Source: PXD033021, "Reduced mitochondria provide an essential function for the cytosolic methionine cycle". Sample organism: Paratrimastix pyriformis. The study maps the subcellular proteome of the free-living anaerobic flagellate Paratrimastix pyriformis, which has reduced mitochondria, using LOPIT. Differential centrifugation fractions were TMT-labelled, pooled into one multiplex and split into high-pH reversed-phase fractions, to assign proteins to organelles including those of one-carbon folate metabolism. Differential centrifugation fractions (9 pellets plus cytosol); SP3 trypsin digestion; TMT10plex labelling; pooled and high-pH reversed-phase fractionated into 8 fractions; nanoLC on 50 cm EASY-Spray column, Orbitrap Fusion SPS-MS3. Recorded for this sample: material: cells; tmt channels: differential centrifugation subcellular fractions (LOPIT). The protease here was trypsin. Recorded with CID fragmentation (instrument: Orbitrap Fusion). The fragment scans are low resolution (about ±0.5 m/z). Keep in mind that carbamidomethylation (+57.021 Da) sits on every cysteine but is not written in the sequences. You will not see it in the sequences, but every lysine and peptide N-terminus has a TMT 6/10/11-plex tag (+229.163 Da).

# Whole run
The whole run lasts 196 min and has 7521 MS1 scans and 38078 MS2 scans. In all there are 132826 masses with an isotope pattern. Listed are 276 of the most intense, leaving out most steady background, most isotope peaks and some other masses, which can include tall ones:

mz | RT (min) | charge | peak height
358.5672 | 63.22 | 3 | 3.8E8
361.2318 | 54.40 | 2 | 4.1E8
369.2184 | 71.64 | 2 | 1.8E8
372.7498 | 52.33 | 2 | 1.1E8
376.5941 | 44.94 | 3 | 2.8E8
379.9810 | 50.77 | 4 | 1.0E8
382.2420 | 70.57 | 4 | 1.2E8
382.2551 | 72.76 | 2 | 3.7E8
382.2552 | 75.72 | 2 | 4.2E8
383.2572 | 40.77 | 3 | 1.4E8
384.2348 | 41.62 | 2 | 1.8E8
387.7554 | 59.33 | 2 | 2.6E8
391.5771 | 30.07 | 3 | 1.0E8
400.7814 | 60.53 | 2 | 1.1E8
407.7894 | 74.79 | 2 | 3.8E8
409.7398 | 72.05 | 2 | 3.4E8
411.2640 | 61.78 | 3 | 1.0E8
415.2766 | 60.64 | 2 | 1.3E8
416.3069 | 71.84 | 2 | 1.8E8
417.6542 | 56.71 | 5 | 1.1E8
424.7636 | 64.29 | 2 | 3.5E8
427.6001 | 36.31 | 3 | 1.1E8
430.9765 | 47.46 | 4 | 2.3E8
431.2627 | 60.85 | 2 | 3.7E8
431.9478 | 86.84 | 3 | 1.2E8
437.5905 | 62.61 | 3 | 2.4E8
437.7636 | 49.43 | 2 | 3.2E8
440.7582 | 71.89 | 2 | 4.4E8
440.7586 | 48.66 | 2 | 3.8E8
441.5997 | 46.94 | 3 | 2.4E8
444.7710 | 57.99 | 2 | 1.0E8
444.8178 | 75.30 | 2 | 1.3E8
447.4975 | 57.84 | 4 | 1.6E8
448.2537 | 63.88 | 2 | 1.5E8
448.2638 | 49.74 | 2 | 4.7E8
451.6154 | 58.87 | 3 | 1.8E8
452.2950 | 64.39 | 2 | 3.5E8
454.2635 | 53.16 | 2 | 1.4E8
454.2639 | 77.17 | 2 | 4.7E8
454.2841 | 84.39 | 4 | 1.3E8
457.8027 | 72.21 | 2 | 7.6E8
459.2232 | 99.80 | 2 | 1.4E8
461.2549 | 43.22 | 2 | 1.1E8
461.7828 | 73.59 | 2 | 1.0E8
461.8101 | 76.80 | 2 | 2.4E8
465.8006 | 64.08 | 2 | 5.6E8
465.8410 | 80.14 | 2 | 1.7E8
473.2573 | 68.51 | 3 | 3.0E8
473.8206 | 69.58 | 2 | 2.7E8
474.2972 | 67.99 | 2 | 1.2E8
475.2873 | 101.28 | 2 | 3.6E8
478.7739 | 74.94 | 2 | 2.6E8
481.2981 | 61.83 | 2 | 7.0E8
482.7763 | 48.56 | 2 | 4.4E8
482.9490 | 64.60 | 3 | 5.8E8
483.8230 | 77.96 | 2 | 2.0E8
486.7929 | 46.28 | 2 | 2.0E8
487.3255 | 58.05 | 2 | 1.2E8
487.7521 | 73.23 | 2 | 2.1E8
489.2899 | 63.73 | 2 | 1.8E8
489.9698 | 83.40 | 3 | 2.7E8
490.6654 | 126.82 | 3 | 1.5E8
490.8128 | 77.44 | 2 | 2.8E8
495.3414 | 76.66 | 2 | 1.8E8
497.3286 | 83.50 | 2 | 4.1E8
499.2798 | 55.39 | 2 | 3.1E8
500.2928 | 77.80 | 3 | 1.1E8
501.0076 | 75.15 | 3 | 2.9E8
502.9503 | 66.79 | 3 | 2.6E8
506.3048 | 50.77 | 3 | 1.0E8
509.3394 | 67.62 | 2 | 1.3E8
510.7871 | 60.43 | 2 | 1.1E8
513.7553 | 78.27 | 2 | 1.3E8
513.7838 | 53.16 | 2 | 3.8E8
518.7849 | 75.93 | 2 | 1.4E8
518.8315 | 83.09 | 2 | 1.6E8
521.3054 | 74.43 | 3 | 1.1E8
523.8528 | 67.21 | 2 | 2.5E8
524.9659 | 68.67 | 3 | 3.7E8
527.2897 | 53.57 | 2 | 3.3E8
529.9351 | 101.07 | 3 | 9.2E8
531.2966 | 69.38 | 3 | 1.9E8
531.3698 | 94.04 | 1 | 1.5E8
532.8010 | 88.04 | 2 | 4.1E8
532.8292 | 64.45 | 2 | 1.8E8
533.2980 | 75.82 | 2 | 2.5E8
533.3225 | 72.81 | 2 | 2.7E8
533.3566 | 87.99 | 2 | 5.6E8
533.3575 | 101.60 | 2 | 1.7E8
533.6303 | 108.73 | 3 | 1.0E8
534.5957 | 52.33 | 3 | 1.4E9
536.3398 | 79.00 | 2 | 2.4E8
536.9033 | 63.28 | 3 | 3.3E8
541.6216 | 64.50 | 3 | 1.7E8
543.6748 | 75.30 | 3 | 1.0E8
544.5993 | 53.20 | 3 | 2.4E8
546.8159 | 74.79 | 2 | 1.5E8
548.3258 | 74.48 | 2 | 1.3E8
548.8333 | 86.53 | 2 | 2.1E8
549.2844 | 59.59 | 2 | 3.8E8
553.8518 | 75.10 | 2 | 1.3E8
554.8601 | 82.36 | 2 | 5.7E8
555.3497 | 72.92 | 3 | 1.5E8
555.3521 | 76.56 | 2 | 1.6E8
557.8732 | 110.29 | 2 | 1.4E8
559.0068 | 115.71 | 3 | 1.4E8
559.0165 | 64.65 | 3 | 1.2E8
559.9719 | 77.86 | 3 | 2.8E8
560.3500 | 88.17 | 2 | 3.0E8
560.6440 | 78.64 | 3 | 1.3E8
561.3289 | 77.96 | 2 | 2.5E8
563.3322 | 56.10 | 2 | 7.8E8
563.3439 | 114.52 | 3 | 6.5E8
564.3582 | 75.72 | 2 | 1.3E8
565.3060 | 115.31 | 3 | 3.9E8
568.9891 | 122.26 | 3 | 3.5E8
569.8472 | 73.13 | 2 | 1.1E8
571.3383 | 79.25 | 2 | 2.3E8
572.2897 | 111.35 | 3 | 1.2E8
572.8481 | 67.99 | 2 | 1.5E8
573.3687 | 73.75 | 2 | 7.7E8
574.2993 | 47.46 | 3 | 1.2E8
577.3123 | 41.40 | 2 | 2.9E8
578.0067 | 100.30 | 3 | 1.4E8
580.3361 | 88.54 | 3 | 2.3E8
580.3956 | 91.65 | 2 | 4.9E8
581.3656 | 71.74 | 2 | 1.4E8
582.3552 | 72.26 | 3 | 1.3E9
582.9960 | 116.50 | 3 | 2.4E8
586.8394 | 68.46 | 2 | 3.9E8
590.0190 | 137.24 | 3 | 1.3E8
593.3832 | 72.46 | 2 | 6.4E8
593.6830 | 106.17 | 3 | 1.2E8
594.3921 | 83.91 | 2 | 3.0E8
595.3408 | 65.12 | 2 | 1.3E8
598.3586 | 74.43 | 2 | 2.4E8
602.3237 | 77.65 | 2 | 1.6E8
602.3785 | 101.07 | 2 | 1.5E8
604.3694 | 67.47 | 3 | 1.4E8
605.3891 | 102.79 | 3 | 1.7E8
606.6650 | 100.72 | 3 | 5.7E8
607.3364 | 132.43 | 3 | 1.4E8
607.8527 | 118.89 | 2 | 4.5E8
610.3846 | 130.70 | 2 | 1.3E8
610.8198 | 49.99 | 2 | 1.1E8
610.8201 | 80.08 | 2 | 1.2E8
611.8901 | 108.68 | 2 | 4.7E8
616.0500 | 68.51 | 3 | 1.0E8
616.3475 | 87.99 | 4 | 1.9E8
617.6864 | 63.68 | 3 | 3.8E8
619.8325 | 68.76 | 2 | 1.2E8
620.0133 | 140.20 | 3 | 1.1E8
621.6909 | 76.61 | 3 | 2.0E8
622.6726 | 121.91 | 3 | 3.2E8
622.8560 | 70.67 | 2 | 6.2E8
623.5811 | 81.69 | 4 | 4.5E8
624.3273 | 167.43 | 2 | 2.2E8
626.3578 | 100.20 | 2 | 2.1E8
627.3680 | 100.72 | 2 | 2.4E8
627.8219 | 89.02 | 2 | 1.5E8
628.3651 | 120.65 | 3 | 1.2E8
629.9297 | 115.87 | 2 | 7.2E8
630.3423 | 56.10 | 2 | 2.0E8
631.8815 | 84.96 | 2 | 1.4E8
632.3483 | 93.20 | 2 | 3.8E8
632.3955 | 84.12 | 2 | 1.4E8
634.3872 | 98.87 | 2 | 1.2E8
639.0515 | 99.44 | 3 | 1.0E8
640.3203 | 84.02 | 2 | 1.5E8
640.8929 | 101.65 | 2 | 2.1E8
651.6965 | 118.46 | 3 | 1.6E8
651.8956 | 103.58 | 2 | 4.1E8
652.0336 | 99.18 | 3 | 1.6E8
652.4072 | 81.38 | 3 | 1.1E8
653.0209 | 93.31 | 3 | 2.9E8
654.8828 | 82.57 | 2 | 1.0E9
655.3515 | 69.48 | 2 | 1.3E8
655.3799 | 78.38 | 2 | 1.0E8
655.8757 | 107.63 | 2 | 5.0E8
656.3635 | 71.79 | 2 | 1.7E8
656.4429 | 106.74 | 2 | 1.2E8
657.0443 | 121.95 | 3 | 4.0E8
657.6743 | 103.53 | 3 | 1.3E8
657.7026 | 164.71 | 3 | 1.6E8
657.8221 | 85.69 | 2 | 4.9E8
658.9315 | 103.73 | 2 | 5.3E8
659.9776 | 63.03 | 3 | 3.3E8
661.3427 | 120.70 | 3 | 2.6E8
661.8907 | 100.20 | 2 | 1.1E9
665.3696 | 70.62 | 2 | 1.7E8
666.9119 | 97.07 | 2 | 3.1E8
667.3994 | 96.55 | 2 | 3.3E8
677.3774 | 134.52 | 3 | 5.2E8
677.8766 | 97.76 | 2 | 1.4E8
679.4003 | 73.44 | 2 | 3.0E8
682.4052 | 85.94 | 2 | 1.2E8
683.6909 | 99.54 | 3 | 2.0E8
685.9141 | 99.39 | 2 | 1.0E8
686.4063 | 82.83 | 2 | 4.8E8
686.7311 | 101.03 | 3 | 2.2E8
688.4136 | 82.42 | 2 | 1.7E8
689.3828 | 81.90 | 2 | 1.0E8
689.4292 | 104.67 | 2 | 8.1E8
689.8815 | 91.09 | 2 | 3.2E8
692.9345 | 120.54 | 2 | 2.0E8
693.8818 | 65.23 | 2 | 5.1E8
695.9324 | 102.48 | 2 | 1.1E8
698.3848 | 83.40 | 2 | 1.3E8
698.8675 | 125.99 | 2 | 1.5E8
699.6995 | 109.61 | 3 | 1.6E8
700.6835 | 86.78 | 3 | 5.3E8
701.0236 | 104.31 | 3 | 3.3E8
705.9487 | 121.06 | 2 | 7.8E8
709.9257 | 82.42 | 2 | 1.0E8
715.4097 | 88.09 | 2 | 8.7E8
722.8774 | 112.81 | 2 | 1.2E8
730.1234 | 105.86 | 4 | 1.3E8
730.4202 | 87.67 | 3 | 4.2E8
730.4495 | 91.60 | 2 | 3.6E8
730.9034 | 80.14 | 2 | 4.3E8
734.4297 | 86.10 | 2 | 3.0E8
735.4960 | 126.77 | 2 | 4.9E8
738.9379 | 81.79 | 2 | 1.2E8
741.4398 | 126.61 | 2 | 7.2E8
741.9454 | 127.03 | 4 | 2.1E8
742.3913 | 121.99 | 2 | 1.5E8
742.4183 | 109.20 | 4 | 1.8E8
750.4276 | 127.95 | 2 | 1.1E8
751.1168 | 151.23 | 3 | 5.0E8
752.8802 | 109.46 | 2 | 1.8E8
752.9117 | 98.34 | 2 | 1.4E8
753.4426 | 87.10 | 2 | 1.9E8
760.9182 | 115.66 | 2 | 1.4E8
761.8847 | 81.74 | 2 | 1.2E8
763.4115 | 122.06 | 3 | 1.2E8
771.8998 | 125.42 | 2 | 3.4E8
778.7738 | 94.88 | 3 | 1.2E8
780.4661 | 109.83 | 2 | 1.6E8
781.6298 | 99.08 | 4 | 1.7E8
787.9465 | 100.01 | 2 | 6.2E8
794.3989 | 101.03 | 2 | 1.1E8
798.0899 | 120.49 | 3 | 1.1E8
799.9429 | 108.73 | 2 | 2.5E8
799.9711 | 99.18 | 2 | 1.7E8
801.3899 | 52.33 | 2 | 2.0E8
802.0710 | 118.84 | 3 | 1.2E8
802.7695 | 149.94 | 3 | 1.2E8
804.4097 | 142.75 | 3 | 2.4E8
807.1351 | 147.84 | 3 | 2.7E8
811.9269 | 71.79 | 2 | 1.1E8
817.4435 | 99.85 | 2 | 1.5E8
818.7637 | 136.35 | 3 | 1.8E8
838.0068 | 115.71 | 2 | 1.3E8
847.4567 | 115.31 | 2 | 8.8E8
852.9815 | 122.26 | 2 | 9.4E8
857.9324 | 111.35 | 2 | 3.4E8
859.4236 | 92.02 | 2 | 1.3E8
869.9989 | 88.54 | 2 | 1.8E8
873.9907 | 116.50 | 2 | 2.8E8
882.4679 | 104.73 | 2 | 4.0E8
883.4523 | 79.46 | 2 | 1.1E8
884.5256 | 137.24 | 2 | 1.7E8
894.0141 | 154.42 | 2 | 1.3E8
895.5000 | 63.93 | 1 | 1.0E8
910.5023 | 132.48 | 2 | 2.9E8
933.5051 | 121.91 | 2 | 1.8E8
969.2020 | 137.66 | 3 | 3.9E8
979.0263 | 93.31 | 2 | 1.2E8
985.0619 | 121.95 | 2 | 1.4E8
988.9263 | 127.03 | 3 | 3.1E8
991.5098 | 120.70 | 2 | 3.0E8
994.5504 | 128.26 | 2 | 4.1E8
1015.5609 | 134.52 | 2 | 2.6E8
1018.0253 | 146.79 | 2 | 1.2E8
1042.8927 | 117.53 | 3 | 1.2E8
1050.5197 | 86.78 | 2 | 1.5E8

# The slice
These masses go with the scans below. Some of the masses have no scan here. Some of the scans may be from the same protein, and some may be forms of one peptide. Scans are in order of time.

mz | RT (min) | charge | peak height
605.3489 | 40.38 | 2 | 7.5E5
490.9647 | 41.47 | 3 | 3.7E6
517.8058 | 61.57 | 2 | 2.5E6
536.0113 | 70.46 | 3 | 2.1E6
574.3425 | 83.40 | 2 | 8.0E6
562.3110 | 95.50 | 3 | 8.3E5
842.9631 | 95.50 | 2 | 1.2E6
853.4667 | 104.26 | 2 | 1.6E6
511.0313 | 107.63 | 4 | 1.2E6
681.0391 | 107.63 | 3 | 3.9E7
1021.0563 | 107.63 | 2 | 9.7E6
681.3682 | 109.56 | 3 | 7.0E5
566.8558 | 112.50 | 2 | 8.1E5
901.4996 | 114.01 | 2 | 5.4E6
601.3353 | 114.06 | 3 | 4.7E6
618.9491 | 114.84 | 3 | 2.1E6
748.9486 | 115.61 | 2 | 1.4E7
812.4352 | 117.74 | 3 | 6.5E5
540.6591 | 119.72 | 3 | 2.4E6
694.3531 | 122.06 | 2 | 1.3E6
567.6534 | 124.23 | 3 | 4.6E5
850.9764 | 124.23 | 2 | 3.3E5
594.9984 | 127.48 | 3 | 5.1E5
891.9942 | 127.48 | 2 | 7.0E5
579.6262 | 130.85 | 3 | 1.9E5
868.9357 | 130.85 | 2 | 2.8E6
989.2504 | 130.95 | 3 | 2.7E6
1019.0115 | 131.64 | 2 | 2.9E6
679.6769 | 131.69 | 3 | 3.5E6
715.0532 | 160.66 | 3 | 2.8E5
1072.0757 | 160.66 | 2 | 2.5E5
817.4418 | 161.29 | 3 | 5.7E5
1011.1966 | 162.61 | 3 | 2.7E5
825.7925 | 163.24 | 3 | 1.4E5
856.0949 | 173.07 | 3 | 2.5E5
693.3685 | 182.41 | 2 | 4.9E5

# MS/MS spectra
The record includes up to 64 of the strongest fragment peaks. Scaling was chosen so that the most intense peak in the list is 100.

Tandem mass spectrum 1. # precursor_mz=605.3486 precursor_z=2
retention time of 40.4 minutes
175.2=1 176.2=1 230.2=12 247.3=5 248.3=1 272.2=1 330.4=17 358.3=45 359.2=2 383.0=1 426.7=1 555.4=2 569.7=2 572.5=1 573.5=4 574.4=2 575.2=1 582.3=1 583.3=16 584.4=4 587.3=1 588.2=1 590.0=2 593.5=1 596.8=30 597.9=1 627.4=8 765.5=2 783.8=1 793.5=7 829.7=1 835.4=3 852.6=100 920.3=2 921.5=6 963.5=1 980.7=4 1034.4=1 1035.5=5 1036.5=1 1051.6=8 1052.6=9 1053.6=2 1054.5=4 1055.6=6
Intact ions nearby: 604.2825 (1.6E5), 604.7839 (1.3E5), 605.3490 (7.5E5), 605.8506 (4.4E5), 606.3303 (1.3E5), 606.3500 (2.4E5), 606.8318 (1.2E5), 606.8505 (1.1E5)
Fragment ions: 330.4 a1; 358.3 b1; 359.2 b1 iso1; 583.3 b3; 584.4 b3 iso1; 596.8 precursor-H2O(2+); 627.4 y5; 793.5 b5; 835.4 y7-NH3; 852.6 y7; 921.5 b6; 1035.5 b7; 1036.5 b7 iso1
Peptide candidates:
* QPQPIQNR: firm, 99%
Source protein: CUB domain-containing protein (PAPYR_7798, A0ABQ8UGP8)

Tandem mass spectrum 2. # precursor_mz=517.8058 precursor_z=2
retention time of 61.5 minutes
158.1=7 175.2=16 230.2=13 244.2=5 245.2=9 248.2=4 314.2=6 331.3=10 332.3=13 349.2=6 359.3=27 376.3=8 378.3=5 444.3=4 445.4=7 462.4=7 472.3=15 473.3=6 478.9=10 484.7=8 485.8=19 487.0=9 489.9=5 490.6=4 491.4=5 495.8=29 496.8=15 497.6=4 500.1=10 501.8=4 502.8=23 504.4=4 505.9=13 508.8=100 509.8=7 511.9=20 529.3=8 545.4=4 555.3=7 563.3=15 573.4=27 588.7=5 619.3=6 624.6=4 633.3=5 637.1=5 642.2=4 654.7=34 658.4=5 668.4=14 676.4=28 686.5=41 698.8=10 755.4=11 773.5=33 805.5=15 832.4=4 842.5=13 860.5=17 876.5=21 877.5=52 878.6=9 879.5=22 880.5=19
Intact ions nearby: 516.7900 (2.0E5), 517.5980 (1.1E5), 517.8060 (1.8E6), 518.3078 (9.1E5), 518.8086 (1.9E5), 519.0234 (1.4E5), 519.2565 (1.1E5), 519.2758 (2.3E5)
Fragment ions: 158.1 y1-NH3; 175.2 y1; 244.2 y2-H2O; 245.2 y2-NH3; 331.3 a1; 332.3 y3-NH3; 349.2 y3; 359.3 b1; 462.4 y4; 472.3 b2; 473.3 b2 iso1; 508.8 precursor-H2O(2+); 555.3 b3-H2O; 563.3 y5; 573.4 b3; 668.4 b4-H2O; 676.4 y6; 686.5 b4; 755.4 b5-H2O; 773.5 b5; 842.5 b6-H2O; 860.5 b6
Peptide candidates:
* ELTISSR: firm, 99%
Source protein: Dynein regulatory complex subunit 2 (PAPYR_6326, A0ABQ8UK17)

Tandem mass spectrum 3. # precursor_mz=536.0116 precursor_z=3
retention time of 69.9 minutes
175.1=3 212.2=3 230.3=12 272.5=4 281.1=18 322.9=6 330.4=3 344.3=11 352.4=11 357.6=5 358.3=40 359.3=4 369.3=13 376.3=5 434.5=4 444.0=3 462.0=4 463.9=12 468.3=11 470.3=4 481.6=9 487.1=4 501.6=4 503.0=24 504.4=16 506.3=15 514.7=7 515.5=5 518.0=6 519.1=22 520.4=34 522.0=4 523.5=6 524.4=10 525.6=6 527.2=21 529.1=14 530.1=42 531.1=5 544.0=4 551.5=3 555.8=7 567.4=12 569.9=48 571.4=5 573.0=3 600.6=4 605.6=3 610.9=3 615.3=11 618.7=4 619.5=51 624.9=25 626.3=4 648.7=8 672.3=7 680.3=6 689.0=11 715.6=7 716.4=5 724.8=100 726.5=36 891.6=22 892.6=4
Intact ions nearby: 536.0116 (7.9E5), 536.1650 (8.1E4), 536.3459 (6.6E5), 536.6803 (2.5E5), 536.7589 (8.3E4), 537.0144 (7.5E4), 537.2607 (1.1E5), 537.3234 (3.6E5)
Fragment ions: 175.1 y1; 358.3 b1 or b2(2+); 369.3 y3; 463.9 b4(2+); 468.3 y4; 520.4 b5(2+); 530.1 precursor-H2O(3+); 567.4 y5; 569.9 b6(2+); 619.5 b7(2+); 624.9 y9(2+); 715.6 b2; 891.6 y8; 892.6 y8 iso1
Peptide candidates:
* QKPNLVVPPR: firm, 99%
Source protein: CUB domain-containing protein (PAPYR_7798, A0ABQ8UGP8)

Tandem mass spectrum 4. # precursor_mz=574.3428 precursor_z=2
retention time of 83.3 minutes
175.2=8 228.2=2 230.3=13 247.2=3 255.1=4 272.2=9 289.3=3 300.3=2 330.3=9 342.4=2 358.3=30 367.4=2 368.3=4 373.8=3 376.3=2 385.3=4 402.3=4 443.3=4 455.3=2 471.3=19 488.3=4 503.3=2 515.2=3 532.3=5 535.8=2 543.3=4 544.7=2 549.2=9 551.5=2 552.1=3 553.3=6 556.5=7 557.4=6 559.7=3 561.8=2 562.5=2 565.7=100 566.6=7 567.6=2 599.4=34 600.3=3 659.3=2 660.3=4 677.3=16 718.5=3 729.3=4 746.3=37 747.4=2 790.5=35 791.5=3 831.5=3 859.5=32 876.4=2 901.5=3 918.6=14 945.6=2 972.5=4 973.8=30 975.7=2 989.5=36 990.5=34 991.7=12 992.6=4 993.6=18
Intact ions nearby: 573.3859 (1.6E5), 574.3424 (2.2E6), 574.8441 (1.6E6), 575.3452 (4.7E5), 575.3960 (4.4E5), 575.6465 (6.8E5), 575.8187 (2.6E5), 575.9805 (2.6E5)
Fragment ions: 175.2 y1; 272.2 y2-NH3; 289.3 y2; 330.3 a1; 358.3 b1; 385.3 y3-NH3; 402.3 y3; 443.3 a2; 471.3 b2; 532.3 y4-NH3; 549.2 y4; 565.7 precursor-H2O(2+); 599.4 b3; 600.3 b3 iso1; 660.3 y5-NH3; 677.3 y5; 718.5 a4; 746.3 b4; 747.4 b4 iso1; 790.5 y6; 791.5 y6 iso1; 831.5 a5; 859.5 b5; 945.6 a6; 973.8 b6
Peptide candidates:
* QIQFLNR: firm, 99%
Source protein: CUB domain-containing protein (PAPYR_7798, A0ABQ8UGP8)

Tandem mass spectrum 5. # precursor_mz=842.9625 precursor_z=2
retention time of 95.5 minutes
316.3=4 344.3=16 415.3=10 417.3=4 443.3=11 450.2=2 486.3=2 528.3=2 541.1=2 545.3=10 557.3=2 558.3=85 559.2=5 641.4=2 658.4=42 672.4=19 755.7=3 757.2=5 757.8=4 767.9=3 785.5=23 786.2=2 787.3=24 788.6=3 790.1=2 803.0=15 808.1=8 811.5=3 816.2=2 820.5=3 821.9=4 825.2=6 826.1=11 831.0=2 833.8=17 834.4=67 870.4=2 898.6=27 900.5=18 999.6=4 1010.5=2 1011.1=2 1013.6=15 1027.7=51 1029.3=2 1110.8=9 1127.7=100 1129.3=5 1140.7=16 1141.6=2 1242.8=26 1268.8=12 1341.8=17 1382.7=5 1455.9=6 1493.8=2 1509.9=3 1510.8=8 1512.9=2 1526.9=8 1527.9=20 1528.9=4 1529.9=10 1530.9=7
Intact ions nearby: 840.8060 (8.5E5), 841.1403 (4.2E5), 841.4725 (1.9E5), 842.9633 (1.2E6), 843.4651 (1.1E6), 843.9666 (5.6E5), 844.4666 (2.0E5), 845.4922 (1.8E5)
Fragment ions: 316.3 a1; 344.3 b1; 415.3 a2; 417.3 y3; 443.3 b2; 528.3 y4-NH3; 545.3 y4; 558.3 b3; 559.2 b3 iso1; 641.4 y5-NH3; 658.4 y5; 672.4 b4; 785.5 b5; 787.3 y6; 833.8 precursor-H2O(2+); 898.6 b6; 900.5 y7; 999.6 a7; 1013.6 y8; 1027.7 b7; 1127.7 y9; 1140.7 b8; 1141.6 b8 iso1; 1242.8 y10; 1268.8 b9; 1341.8 y11; 1382.7 b10; 1493.8 b11-NH3; 1510.8 b11
Peptide candidates:
* NVDNLIEIQNQR: firm, 99%
Source protein: Dynein regulatory complex subunit 2 (PAPYR_6326, A0ABQ8UK17)

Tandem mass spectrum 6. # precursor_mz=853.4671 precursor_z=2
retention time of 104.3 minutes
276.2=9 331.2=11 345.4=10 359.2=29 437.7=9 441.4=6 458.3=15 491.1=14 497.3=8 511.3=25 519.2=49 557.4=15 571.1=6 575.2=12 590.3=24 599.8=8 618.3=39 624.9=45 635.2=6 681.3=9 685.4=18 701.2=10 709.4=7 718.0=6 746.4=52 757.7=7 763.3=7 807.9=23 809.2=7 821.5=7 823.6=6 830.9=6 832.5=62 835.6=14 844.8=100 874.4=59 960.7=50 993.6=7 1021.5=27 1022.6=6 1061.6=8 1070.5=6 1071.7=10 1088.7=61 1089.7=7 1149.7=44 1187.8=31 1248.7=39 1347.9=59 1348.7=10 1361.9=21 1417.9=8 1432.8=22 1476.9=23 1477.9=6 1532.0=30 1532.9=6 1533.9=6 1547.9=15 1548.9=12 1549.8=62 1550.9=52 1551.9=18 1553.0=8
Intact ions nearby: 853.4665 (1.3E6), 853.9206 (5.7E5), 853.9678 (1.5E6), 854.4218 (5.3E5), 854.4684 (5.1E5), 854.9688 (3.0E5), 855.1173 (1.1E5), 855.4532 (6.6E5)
Fragment ions: 331.2 a1; 345.4 y3; 359.2 b1; 441.4 y4-NH3; 458.3 y4; 491.1 a2; 519.2 b2; 557.4 y5; 590.3 a3; 618.3 b3; 685.4 y6; 746.4 b4; 832.5 y7; 844.8 precursor-H2O(2+); 874.4 b5; 960.7 y8; 993.6 a6; 1021.5 b6; 1022.6 b6 iso1; 1070.5 y9-H2O; 1071.7 y9-NH3; 1088.7 y9; 1089.7 y9 iso1; 1149.7 b7; 1187.8 y10; 1248.7 b8; 1347.9 y11; 1348.7 y11 iso1; 1361.9 b9; 1432.8 b10; 1532.0 b11; 1532.9 b11 iso1
Peptide candidates:
* ECVQQFQVLAVR: firm, 99%
Source protein: tRNA (guanine(37)-N1)-methyltransferase (PAPYR_1245, A0ABQ8USH8)

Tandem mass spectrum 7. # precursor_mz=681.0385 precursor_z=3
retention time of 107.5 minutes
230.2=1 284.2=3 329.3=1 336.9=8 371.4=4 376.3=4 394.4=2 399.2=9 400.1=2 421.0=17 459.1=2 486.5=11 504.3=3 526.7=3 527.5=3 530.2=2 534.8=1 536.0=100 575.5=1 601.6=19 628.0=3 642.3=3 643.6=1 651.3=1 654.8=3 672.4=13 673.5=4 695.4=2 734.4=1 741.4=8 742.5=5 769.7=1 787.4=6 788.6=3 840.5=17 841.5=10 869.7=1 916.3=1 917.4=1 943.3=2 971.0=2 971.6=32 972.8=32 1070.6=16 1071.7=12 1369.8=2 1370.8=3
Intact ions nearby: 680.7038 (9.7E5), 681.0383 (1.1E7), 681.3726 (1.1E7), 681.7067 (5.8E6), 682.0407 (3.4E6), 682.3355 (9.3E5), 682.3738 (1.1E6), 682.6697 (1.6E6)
Fragment ions: 336.9 y4(2+); 371.4 b5(2+); 376.3 y1; 421.0 b6(2+); 486.5 b7(2+); 504.3 y2; 536.0 y8(2+); 601.6 y9(2+); 628.0 b10(2+); 642.3 b4; 672.4 y4; 673.5 y4 iso1; 741.4 b5; 742.5 b5 iso1; 787.4 y5; 788.6 y5 iso1; 840.5 b6; 841.5 b6 iso1; 971.6 b7; 1070.6 y8; 1071.7 y8 iso1; 1369.8 b11
Peptide candidates:
* VPTDVVMPGEDPAQK: firm, 99%
Source protein: Drug/Metabolite Transporter (PAPYR_8935, A0ABQ8UD29)

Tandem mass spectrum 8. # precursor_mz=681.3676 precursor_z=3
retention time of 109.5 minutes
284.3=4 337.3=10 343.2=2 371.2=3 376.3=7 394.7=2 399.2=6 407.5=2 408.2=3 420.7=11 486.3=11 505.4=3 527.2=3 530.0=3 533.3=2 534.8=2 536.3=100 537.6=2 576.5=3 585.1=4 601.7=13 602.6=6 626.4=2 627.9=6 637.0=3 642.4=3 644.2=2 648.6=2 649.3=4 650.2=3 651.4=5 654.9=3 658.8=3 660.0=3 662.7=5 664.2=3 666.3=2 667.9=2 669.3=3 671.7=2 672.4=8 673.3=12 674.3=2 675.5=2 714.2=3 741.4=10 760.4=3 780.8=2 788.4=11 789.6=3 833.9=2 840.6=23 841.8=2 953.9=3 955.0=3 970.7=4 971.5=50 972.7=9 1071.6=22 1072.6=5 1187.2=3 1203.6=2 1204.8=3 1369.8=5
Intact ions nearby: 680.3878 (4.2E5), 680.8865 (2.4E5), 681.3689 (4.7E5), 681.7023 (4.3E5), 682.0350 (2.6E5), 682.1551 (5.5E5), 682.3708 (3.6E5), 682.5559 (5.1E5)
Compared with scan 7, the neutral mass is about 0.99 Da heavier. Recurring here: scan 7's b7, b7(2+), b10(2+), b11, y1, y4(2+), y8(2+) and y9(2+).
Fragment ions: 337.3 y4(2+); 376.3 y1; 408.2 b2-H2O; 420.7 b6(2+); 486.3 b7(2+); 505.4 y2; 534.8 b8(2+); 536.3 y8(2+); 576.5 y3; 601.7 y9(2+); 627.9 b10(2+); 642.4 b4; 651.4 y10(2+); 673.3 y4; 674.3 y4 iso1; 741.4 b5; 788.4 y5; 789.6 y5 iso1; 840.6 b6; 841.8 b6 iso1; 971.5 b7; 972.7 b7 iso1; 1071.6 y8; 1072.6 y8 iso1; 1369.8 b11
Peptide candidates:
* VPTDVVMPGEDPAQ(+0.98)K: firm, 99%
Source protein: Drug/Metabolite Transporter (PAPYR_8935, A0ABQ8UD29)

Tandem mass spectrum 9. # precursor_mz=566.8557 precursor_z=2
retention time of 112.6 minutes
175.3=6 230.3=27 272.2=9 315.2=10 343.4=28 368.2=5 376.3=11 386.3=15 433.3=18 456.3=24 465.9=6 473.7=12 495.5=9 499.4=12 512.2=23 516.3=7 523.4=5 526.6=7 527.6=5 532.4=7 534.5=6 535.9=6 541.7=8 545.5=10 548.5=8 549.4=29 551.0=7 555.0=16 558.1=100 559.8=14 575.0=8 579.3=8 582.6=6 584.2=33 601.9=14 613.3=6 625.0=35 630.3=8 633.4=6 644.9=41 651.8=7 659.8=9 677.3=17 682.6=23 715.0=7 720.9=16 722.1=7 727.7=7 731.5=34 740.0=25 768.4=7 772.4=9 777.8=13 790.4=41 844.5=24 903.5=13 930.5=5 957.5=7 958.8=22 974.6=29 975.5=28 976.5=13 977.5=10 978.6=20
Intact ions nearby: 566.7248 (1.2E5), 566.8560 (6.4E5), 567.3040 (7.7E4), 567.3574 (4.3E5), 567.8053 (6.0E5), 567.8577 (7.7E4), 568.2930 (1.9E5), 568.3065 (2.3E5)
Fragment ions: 272.2 y2-NH3; 315.2 a1; 456.3 b2; 549.4 y4; 558.1 precursor-H2O(2+); 584.2 b3; 677.3 y5; 731.5 b4; 790.4 y6; 844.5 b5; 930.5 a6
Peptide candidates:
* LIQFLNR: good, 90%
Source protein: a variant or close relative of CUB domain-containing protein (PAPYR_7798, A0ABQ8UGP8)

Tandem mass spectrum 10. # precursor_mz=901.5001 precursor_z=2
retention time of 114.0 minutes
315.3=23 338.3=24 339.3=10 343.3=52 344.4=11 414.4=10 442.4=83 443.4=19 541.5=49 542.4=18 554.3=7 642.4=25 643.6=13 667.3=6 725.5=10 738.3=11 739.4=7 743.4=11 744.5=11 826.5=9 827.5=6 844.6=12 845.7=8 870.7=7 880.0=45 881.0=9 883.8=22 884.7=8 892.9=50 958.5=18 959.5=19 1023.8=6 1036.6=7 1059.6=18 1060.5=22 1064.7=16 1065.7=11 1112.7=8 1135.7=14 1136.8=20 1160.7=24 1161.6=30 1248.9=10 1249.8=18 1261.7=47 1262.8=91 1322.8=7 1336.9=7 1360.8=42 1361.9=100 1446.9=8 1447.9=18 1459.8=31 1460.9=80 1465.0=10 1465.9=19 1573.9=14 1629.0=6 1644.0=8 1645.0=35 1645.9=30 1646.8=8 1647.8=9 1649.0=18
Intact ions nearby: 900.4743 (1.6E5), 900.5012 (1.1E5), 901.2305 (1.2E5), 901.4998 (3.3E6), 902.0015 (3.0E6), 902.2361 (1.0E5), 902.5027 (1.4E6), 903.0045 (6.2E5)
Fragment ions: 315.3 a1; 338.3 y2; 343.3 b1; 414.4 a2; 442.4 b2; 443.4 b2 iso1; 541.5 b3; 542.4 b3 iso1; 554.3 y4; 642.4 b4; 643.6 b4 iso1; 667.3 y5; 725.5 b5-H2O; 738.3 y6; 739.4 y6 iso1; 743.4 b5; 826.5 b6-H2O; 827.5 b6-H2O iso1; 844.6 b6; 845.7 b6 iso1; 892.9 precursor-H2O(2+); 958.5 y8; 1059.6 y9; 1064.7 b8; 1065.7 b8 iso1; 1135.7 b9; 1160.7 y10; 1248.9 b10; 1261.7 y11; 1360.8 y12; 1446.9 b12-H2O; 1459.8 y13; 1465.0 b12
Peptide candidates:
* LVVTTTGYALSEYR: firm, 99%
Source protein: CUB domain-containing protein (PAPYR_7798, A0ABQ8UGP8)

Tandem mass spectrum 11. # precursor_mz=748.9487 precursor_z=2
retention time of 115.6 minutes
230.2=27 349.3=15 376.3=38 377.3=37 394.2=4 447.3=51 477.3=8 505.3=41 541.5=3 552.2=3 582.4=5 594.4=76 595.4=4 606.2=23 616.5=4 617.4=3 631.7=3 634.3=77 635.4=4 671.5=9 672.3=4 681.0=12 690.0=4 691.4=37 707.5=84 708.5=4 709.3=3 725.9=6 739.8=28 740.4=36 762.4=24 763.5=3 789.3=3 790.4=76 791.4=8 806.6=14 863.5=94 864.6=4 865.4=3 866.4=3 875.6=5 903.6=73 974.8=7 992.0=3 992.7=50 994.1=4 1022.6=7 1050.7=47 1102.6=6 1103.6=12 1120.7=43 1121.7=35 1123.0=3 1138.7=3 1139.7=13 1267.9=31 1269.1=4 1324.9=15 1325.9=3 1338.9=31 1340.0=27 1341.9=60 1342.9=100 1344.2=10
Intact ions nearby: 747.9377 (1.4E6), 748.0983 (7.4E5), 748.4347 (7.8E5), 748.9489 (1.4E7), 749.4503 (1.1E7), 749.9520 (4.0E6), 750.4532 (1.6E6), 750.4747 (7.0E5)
Fragment ions: 376.3 y1; 447.3 y2; 594.4 y3; 595.4 y3 iso1; 616.5 b3-H2O; 634.3 b3; 635.4 b3 iso1; 691.4 b4; 740.4 precursor-H2O(2+); 806.6 y5; 863.5 y6; 864.6 y6 iso1; 875.6 a6; 903.6 b6; 1022.6 a7; 1050.7 b7; 1103.6 b8-H2O
Peptide candidates:
* LYQGIVM(+15.99)AK: tentative, 40%
* LYQGVIM(+15.99)AK: speculative, 30%
These differ by one swap of neighbours.
Source protein: Uncharacterized protein (PAPYR_9691, A0ABQ8UBY2), if the peptide is right

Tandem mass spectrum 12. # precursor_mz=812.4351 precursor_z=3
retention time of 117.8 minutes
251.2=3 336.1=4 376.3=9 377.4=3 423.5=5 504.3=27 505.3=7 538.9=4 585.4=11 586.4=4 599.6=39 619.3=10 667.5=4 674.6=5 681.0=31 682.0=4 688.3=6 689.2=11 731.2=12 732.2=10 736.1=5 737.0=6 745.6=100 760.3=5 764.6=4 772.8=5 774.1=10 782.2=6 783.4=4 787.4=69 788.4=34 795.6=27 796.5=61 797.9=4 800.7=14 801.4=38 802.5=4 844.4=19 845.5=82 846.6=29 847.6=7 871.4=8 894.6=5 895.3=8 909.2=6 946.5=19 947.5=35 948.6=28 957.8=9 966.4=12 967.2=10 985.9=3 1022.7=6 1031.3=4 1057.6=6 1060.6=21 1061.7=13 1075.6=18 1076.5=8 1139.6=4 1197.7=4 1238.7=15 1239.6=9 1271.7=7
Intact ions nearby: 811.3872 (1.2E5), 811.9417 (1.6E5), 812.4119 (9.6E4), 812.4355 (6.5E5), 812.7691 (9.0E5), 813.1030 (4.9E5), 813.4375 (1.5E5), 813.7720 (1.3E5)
Fragment ions: 376.3 y1; 423.5 y6(2+); 504.3 y3; 505.3 y3 iso1; 599.6 b8(2+); 619.3 y4; 681.0 b9(2+); 688.3 y10(2+); 745.6 b10(2+); 787.4 b11-H2O(2+) or b11-NH3(2+); 845.5 y6; 846.6 y6 iso1; 909.2 b13(2+); 946.5 y7; 947.5 b6; 966.4 b14(2+); 1057.6 y8-H2O; 1060.6 b7; 1061.7 b7 iso1; 1075.6 y8; 1076.5 y8 iso1; 1197.7 b8; 1238.7 y9; 1239.6 y9 iso1
Peptide candidates:
* ILQFTDLHYETPEDGAK: firm, 99%
Source protein: Ser/thr phosphatase superfamily protein (PAPYR_7432, A0ABQ8UHG6)

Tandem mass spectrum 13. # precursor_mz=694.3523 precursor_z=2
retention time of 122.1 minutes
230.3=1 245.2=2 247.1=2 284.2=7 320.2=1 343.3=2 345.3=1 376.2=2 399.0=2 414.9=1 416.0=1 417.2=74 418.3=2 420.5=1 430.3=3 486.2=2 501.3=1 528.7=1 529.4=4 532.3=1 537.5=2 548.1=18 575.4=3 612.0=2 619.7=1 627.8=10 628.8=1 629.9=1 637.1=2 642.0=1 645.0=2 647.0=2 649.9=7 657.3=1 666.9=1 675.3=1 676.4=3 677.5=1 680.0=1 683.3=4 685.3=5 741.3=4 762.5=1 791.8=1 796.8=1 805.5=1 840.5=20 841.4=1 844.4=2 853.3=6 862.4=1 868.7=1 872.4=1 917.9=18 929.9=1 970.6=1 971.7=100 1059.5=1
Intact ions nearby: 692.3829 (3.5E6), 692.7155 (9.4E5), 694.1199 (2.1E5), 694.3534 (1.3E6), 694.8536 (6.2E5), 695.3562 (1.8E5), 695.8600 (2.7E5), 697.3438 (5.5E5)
Compared with scan 7, this peptide measures about 653.40 Da lighter. The peaks in common include that scan's b5, b6 and b7. Shifted by that mass: that scan's y8 to 417.2 (y4 here).
Fragment ions: 417.2 y4; 418.3 y4 iso1; 548.1 y5; 685.3 precursor-H2O(2+); 741.3 b5; 840.5 b6; 841.4 b6 iso1; 971.7 b7
Peptide candidates:
* VPTDVVMPGED: firm, 99%
Source protein: Drug/Metabolite Transporter (PAPYR_8935, A0ABQ8UD29)

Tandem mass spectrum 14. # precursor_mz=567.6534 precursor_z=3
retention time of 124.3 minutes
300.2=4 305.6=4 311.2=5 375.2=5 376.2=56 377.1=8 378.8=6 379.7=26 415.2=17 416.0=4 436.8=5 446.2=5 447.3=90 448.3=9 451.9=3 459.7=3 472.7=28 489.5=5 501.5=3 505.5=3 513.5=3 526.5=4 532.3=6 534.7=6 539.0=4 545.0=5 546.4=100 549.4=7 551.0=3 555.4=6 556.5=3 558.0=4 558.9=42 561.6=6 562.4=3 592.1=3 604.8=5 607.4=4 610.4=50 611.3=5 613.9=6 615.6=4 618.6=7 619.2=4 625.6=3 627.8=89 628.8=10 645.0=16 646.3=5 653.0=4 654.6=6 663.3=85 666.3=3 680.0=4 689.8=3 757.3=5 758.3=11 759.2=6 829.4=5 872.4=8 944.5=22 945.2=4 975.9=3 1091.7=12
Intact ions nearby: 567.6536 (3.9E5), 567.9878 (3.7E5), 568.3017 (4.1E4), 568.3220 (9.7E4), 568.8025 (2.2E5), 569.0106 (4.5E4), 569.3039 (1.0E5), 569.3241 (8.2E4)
Fragment ions: 376.2 y1; 377.1 y1 iso1; 379.7 b6(2+); 415.2 b7(2+); 447.3 y2; 448.3 y2 iso1; 472.7 b8(2+) or y6(2+); 546.4 b9(2+) or b4; 610.4 y3; 611.3 y3 iso1; 627.8 b10(2+); 645.0 b5; 663.3 b11(2+); 757.3 y4; 758.3 b6; 759.2 b6 iso1; 829.4 b7; 872.4 y5; 944.5 b8; 1091.7 b9
Peptide candidates:
* AMGGVIADFYAK: firm, 99%
Source protein: StAR-related lipid transfer protein (PAPYR_10141, A0ABQ8UAG4)

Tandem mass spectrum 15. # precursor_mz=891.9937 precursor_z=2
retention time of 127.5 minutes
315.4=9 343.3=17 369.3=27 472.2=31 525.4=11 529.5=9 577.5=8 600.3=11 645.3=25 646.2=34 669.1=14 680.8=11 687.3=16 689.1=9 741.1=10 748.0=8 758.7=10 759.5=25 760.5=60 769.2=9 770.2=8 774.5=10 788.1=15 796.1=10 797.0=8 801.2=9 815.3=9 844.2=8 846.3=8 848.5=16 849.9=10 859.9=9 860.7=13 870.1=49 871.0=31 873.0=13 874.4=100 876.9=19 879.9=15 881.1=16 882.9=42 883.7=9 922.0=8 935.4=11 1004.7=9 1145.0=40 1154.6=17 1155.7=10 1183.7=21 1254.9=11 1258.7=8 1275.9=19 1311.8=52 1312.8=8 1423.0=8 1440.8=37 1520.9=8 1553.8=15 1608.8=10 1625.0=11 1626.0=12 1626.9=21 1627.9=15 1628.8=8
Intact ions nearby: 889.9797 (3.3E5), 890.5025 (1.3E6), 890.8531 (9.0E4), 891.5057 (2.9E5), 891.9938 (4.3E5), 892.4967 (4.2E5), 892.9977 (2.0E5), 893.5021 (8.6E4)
Fragment ions: 315.4 a1; 343.3 b1; 472.2 b2; 529.5 b3; 600.3 b4; 687.3 b5; 760.5 a6; 848.5 y8; 882.9 precursor-H2O(2+); 935.4 b7; 1004.7 b8-H2O; 1183.7 y11; 1254.9 y12; 1311.8 y13; 1312.8 y13 iso1; 1423.0 y14-H2O; 1440.8 y14; 1608.8 b14
Peptide candidates:
* LEGASTFSTLTSALR: firm, 99%
Source protein: Uncharacterized protein (PAPYR_11333, A0ABQ8U3Z9)

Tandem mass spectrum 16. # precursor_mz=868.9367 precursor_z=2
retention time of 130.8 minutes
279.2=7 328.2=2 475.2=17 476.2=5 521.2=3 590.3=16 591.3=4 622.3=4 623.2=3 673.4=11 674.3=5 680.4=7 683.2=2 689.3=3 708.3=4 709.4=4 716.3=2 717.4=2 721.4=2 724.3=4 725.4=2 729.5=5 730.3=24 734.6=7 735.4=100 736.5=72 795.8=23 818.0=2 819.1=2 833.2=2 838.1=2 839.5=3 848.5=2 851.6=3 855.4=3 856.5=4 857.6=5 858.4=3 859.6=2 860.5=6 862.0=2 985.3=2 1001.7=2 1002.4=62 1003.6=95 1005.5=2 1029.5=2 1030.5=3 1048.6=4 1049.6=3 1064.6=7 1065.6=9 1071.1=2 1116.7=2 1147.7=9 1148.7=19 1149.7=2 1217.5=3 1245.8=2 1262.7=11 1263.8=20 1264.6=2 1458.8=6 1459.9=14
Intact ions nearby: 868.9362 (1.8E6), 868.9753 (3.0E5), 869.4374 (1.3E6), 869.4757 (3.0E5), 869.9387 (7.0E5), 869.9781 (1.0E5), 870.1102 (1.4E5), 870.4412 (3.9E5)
Fragment ions: 279.2 y2; 475.2 y4; 476.2 y4 iso1; 521.2 b3; 590.3 y5; 591.3 y5 iso1; 622.3 b4; 689.3 y6; 735.4 b5; 1002.4 y9; 1030.5 b8-H2O; 1048.6 b8; 1049.6 b8 iso1; 1147.7 b9; 1262.7 b10; 1458.8 b12
Peptide candidates:
* GYATIPSQ(+0.98)VDPVME: good, 95%
Source protein: Drug/Metabolite Transporter (PAPYR_8935, A0ABQ8UD29)

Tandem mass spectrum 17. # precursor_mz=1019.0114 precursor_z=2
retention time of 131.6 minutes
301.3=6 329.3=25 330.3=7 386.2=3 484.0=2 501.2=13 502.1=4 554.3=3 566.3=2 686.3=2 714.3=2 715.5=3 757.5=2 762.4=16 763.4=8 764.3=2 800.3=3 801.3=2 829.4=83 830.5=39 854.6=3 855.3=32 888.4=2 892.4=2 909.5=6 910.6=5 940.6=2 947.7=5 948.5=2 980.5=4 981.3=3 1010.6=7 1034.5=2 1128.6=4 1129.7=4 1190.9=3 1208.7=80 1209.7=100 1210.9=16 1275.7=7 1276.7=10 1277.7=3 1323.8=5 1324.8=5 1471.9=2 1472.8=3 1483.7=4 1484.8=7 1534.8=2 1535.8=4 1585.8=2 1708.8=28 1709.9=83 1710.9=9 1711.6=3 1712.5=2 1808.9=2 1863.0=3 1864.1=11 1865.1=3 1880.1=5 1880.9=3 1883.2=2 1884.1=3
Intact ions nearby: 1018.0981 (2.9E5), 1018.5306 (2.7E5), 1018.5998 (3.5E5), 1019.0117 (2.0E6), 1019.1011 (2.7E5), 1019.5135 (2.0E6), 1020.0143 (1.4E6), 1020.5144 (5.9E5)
Fragment ions: 301.3 a1; 329.3 b1; 554.3 b3; 566.3 y4; 714.3 b4; 762.4 y6; 763.4 y6 iso1; 829.4 b5; 830.5 b5 iso1; 855.3 y14(2+); 980.5 y8; 1128.6 b8; 1208.7 y10; 1275.7 b9; 1323.8 y11; 1324.8 y11 iso1; 1471.9 b11; 1483.7 y12; 1708.8 y14; 1863.0 b14
Peptide candidates:
* VPQCDPMAFPVLYDR: firm, 99%
Source protein: CUB domain-containing protein (PAPYR_7798, A0ABQ8UGP8)

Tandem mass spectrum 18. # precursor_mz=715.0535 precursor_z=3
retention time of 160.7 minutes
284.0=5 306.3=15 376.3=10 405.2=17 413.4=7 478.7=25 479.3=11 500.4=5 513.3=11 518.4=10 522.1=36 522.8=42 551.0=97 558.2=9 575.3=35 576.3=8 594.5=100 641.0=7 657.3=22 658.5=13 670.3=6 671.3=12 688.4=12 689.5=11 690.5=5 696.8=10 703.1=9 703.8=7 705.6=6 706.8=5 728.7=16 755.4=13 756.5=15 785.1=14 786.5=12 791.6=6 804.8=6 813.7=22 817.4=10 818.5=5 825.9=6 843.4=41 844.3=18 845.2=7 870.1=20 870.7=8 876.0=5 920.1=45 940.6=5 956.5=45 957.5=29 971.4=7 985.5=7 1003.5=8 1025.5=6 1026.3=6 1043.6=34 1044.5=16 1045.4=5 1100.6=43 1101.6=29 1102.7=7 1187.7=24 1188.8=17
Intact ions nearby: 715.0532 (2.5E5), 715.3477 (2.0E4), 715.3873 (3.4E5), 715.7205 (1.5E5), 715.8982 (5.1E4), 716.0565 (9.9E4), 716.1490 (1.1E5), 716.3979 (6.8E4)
Fragment ions: 306.3 y2; 405.2 y3; 500.4 y4-H2O; 513.3 b9-H2O(2+); 518.4 y4; 522.1 b9(2+); 551.0 y9(2+); 575.3 y5; 576.3 y5 iso1; 594.5 y10(2+); 688.4 y6; 786.5 b6; 813.7 b14(2+); 817.4 y7; 818.5 y7 iso1; 843.4 b7; 844.3 b7 iso1; 870.1 b15(2+); 956.5 b8; 957.5 b8 iso1; 1003.5 y8; 1025.5 b9-H2O; 1043.6 b9; 1044.5 b9 iso1; 1100.6 y9; 1101.6 y9 iso1; 1187.7 y10; 1188.8 y10 iso1
Peptide candidates:
* GVGDIDGISPWELGLVMR: firm, 99%
Source protein: StAR-related lipid transfer protein (PAPYR_10141, A0ABQ8UAG4)

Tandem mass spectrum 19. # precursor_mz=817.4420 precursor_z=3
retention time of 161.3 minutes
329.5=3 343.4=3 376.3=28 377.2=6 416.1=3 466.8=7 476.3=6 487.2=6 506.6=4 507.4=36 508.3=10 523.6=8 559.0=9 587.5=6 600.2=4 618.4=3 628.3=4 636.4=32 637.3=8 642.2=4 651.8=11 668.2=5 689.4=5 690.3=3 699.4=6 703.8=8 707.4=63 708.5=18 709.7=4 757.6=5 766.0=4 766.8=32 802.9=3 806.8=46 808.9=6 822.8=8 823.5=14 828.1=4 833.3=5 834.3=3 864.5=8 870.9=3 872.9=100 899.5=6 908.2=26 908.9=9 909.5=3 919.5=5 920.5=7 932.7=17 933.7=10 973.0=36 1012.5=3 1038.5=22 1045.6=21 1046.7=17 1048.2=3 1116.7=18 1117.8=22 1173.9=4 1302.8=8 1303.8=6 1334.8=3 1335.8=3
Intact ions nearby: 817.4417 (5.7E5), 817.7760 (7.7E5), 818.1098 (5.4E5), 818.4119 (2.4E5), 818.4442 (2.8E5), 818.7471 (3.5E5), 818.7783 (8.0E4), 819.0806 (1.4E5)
Fragment ions: 376.3 y1; 377.2 y1 iso1; 476.3 b2; 507.4 y2; 508.3 y2 iso1; 523.6 b7(2+); 559.0 b8(2+); 587.5 b9(2+); 618.4 y3-H2O; 636.4 y3; 637.3 y3 iso1; 651.8 b10(2+); 689.4 y4-H2O; 707.4 y4; 708.5 y4 iso1; 766.8 b12(2+); 872.9 b14(2+); 908.2 b15(2+); 919.5 y6; 932.7 b6; 933.7 b6 iso1; 1038.5 b17(2+); 1045.6 b7; 1046.7 b7 iso1; 1116.7 b8; 1302.8 b10; 1303.8 b10 iso1; 1334.8 y10; 1335.8 y10 iso1
Peptide candidates:
* VFPMEVIAGENDLVAEMK: firm, 99%
Source protein: tRNA (guanine(37)-N1)-methyltransferase (PAPYR_1245, A0ABQ8USH8)

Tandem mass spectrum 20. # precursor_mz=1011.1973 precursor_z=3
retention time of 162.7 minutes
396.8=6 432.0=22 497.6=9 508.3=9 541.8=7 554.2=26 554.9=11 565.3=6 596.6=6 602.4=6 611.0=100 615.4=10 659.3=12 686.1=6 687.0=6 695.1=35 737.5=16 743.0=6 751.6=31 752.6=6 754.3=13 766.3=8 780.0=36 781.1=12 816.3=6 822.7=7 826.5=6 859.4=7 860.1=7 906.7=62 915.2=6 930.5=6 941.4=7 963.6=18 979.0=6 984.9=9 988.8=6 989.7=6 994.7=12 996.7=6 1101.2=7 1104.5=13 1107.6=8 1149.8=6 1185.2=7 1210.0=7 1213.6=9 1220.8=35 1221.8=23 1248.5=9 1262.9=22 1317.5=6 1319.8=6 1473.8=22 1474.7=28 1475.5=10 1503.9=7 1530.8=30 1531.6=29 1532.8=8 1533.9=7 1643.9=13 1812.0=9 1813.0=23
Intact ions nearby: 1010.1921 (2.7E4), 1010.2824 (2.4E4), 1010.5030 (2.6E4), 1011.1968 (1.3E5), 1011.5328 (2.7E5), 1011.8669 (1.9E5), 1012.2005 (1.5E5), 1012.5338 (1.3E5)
Fragment ions: 432.0 b6(2+); 497.6 b7(2+); 508.3 y4; 554.2 b8(2+); 611.0 b9(2+); 659.3 b10(2+); 695.1 b11(2+); 737.5 y12(2+) or y6-NH3; 751.6 b12(2+); 754.3 y6; 766.3 y13(2+); 780.0 b13(2+); 822.7 y14(2+); 906.7 y16(2+); 1104.5 b18(2+); 1107.6 b8; 1220.8 b9; 1221.8 b9 iso1; 1262.9 b21(2+); 1473.8 y12; 1530.8 y13; 1531.6 y13 iso1; 1643.9 y14; 1812.0 y16
Peptide candidates:
* LPTHIAMNLPALGPEFCDAFVGLYR: firm, 99%
Source protein: tRNA (guanine(37)-N1)-methyltransferase (PAPYR_1245, A0ABQ8USH8)

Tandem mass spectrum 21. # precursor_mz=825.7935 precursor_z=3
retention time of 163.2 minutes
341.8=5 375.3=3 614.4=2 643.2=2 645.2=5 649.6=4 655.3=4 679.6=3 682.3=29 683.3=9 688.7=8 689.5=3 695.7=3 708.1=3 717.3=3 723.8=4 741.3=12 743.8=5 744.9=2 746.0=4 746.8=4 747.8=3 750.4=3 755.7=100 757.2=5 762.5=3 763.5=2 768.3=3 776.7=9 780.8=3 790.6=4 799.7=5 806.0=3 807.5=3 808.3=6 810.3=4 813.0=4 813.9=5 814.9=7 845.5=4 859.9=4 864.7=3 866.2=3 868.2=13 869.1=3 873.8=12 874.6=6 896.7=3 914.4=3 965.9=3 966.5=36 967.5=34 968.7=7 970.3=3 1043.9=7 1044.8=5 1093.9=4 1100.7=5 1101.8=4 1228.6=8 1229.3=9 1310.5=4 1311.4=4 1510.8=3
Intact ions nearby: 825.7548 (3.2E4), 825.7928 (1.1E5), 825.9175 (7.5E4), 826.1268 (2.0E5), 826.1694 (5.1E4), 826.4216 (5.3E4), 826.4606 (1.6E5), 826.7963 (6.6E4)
Fragment ions: 741.3 b5; 755.7 y14(2+); 762.5 y6; 868.2 y16(2+); 966.5 b7
Peptide candidates:
* GFGYSPQPPQSGPALLFLLTR: fair, 75%
Source protein: non-specific serine/threonine protein kinase (PAPYR_9921, A0ABQ8U793), if the peptide is right

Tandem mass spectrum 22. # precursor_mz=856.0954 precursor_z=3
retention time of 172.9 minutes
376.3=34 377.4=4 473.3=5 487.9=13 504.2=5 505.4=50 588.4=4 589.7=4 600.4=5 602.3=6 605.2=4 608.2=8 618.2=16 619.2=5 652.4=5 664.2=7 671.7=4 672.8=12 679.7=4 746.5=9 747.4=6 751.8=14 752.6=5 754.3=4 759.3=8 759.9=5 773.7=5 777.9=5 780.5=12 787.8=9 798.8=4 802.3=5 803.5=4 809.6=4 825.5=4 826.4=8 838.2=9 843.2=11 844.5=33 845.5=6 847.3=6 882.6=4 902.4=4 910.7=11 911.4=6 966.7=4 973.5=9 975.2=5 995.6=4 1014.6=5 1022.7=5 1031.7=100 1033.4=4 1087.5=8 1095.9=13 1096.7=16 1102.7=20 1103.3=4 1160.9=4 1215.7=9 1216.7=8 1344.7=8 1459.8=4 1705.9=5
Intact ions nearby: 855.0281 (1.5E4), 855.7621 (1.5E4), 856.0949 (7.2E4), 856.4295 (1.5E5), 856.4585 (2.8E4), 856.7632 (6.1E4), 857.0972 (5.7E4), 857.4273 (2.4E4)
Fragment ions: 376.3 y1; 377.4 y1 iso1; 505.4 y2; 600.4 y3-H2O; 602.3 b3; 618.2 y3; 619.2 y3 iso1; 672.8 b9(2+); 746.5 y4; 787.8 b11(2+); 826.4 b5-H2O; 844.5 b5; 845.5 b5 iso1; 910.7 b13(2+); 973.5 b6; 1031.7 b15(2+); 1095.9 b16(2+); 1102.7 b7; 1215.7 b8; 1216.7 b8 iso1; 1344.7 b9; 1459.8 b10; 1705.9 b12
Peptide candidates:
* LQMLEEELEDDMDQLEK: firm, 99%
Source protein: Dynein regulatory complex subunit 2 (PAPYR_6326, A0ABQ8UK17)

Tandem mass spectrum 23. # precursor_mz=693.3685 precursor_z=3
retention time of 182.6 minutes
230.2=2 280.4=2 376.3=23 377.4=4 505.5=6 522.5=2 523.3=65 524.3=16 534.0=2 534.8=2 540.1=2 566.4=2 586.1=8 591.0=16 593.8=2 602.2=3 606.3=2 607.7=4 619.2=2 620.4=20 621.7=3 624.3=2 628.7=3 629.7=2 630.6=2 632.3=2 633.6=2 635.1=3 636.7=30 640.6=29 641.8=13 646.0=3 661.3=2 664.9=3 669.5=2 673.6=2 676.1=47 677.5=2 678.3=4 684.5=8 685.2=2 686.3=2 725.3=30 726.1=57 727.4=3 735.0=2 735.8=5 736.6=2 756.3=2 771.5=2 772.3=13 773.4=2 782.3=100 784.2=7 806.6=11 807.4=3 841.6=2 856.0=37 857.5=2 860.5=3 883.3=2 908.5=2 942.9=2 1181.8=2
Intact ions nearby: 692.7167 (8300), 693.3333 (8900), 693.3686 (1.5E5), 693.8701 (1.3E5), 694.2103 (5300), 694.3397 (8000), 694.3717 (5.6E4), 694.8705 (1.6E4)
Fragment ions: nothing assigned
Peptide candidates: unidentified

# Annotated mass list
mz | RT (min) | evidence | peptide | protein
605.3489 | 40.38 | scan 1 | QPQPIQNR | CUB domain-containing protein (A0ABQ8UGP8)
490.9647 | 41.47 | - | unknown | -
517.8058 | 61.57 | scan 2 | ELTISSR | Dynein regulatory complex subunit 2 (A0ABQ8UK17)
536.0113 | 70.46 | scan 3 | QKPNLVVPPR | CUB domain-containing protein (A0ABQ8UGP8)
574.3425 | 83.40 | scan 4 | QIQFLNR | CUB domain-containing protein (A0ABQ8UGP8)
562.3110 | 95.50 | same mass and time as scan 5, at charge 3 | NVDNLIEIQNQR | Dynein regulatory complex subunit 2 (A0ABQ8UK17)
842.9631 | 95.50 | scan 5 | NVDNLIEIQNQR | Dynein regulatory complex subunit 2 (A0ABQ8UK17)
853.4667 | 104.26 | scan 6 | ECVQQFQVLAVR | tRNA (guanine(37)-N1)-methyltransferase (A0ABQ8USH8)
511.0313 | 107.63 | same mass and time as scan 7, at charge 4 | VPTDVVMPGEDPAQK | Drug/Metabolite Transporter (A0ABQ8UD29)
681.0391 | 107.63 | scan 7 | VPTDVVMPGEDPAQK | Drug/Metabolite Transporter (A0ABQ8UD29)
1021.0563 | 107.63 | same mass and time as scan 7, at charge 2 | VPTDVVMPGEDPAQK | Drug/Metabolite Transporter (A0ABQ8UD29)
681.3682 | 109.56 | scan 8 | VPTDVVMPGEDPAQ(+0.98)K | Drug/Metabolite Transporter (A0ABQ8UD29)
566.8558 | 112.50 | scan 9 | LIQFLNR | a variant or close relative of CUB domain-containing protein (A0ABQ8UGP8)
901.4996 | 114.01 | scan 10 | LVVTTTGYALSEYR | CUB domain-containing protein (A0ABQ8UGP8)
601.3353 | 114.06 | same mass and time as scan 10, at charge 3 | LVVTTTGYALSEYR | CUB domain-containing protein (A0ABQ8UGP8)
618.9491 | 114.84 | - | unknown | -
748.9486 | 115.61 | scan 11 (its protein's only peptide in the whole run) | LYQGIVM(+15.99)AK (only a guess) | Uncharacterized protein (A0ABQ8UBY2), if the peptide is right (rests on one peptide)
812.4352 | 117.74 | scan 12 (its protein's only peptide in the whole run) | ILQFTDLHYETPEDGAK | Ser/thr phosphatase superfamily protein (A0ABQ8UHG6) (rests on one peptide)
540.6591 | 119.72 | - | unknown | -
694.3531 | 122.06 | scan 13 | VPTDVVMPGED | Drug/Metabolite Transporter (A0ABQ8UD29)
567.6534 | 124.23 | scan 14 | AMGGVIADFYAK | StAR-related lipid transfer protein (A0ABQ8UAG4)
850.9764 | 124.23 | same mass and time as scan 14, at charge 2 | AMGGVIADFYAK | StAR-related lipid transfer protein (A0ABQ8UAG4)
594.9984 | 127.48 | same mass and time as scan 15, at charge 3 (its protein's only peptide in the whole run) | LEGASTFSTLTSALR | Uncharacterized protein (A0ABQ8U3Z9) (rests on one peptide)
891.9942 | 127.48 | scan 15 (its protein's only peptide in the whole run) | LEGASTFSTLTSALR | Uncharacterized protein (A0ABQ8U3Z9) (rests on one peptide)
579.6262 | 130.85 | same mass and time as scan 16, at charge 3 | GYATIPSQ(+0.98)VDPVME | Drug/Metabolite Transporter (A0ABQ8UD29)
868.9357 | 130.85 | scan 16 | GYATIPSQ(+0.98)VDPVME | Drug/Metabolite Transporter (A0ABQ8UD29)
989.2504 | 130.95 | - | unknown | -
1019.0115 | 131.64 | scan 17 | VPQCDPMAFPVLYDR | CUB domain-containing protein (A0ABQ8UGP8)
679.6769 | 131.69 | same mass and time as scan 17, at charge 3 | VPQCDPMAFPVLYDR | CUB domain-containing protein (A0ABQ8UGP8)
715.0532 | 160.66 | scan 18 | GVGDIDGISPWELGLVMR | StAR-related lipid transfer protein (A0ABQ8UAG4)
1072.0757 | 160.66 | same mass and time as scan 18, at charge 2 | GVGDIDGISPWELGLVMR | StAR-related lipid transfer protein (A0ABQ8UAG4)
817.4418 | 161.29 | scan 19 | VFPMEVIAGENDLVAEMK | tRNA (guanine(37)-N1)-methyltransferase (A0ABQ8USH8)
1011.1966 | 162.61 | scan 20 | LPTHIAMNLPALGPEFCDAFVGLYR | tRNA (guanine(37)-N1)-methyltransferase (A0ABQ8USH8)
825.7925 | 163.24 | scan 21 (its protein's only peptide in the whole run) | GFGYSPQPPQSGPALLFLLTR (uncertain) | non-specific serine/threonine protein kinase (A0ABQ8U793), if the peptide is right (rests on one peptide)
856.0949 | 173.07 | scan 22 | LQMLEEELEDDMDQLEK | Dynein regulatory complex subunit 2 (A0ABQ8UK17)
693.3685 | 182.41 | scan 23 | unknown | -

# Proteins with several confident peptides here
- Scans 1, 3, 4, 9, 10 and 17: 6 peptides of CUB domain-containing protein (PAPYR_7798, A0ABQ8UGP8) or of its close relatives.
- Scans 2, 5 and 22: 3 peptides of Dynein regulatory complex subunit 2 (PAPYR_6326, A0ABQ8UK17). These scans cover residues 121-149 and 322-328 of its 463 residues.
- Scans 6, 19 and 20: 3 peptides of tRNA (guanine(37)-N1)-methyltransferase (PAPYR_1245, A0ABQ8USH8). These scans cover residues 31-42, 188-205 and 348-372 of its 567 residues.
- Scans 7, 8, 13 and 16: 3 peptides of Drug/Metabolite Transporter (PAPYR_8935, A0ABQ8UD29). These scans cover residues 359-387 of its 387 residues.
- Scans 14 and 18: 2 peptides of StAR-related lipid transfer protein (PAPYR_10141, A0ABQ8UAG4). These scans cover residues 34-51 and 172-183 of its 227 residues.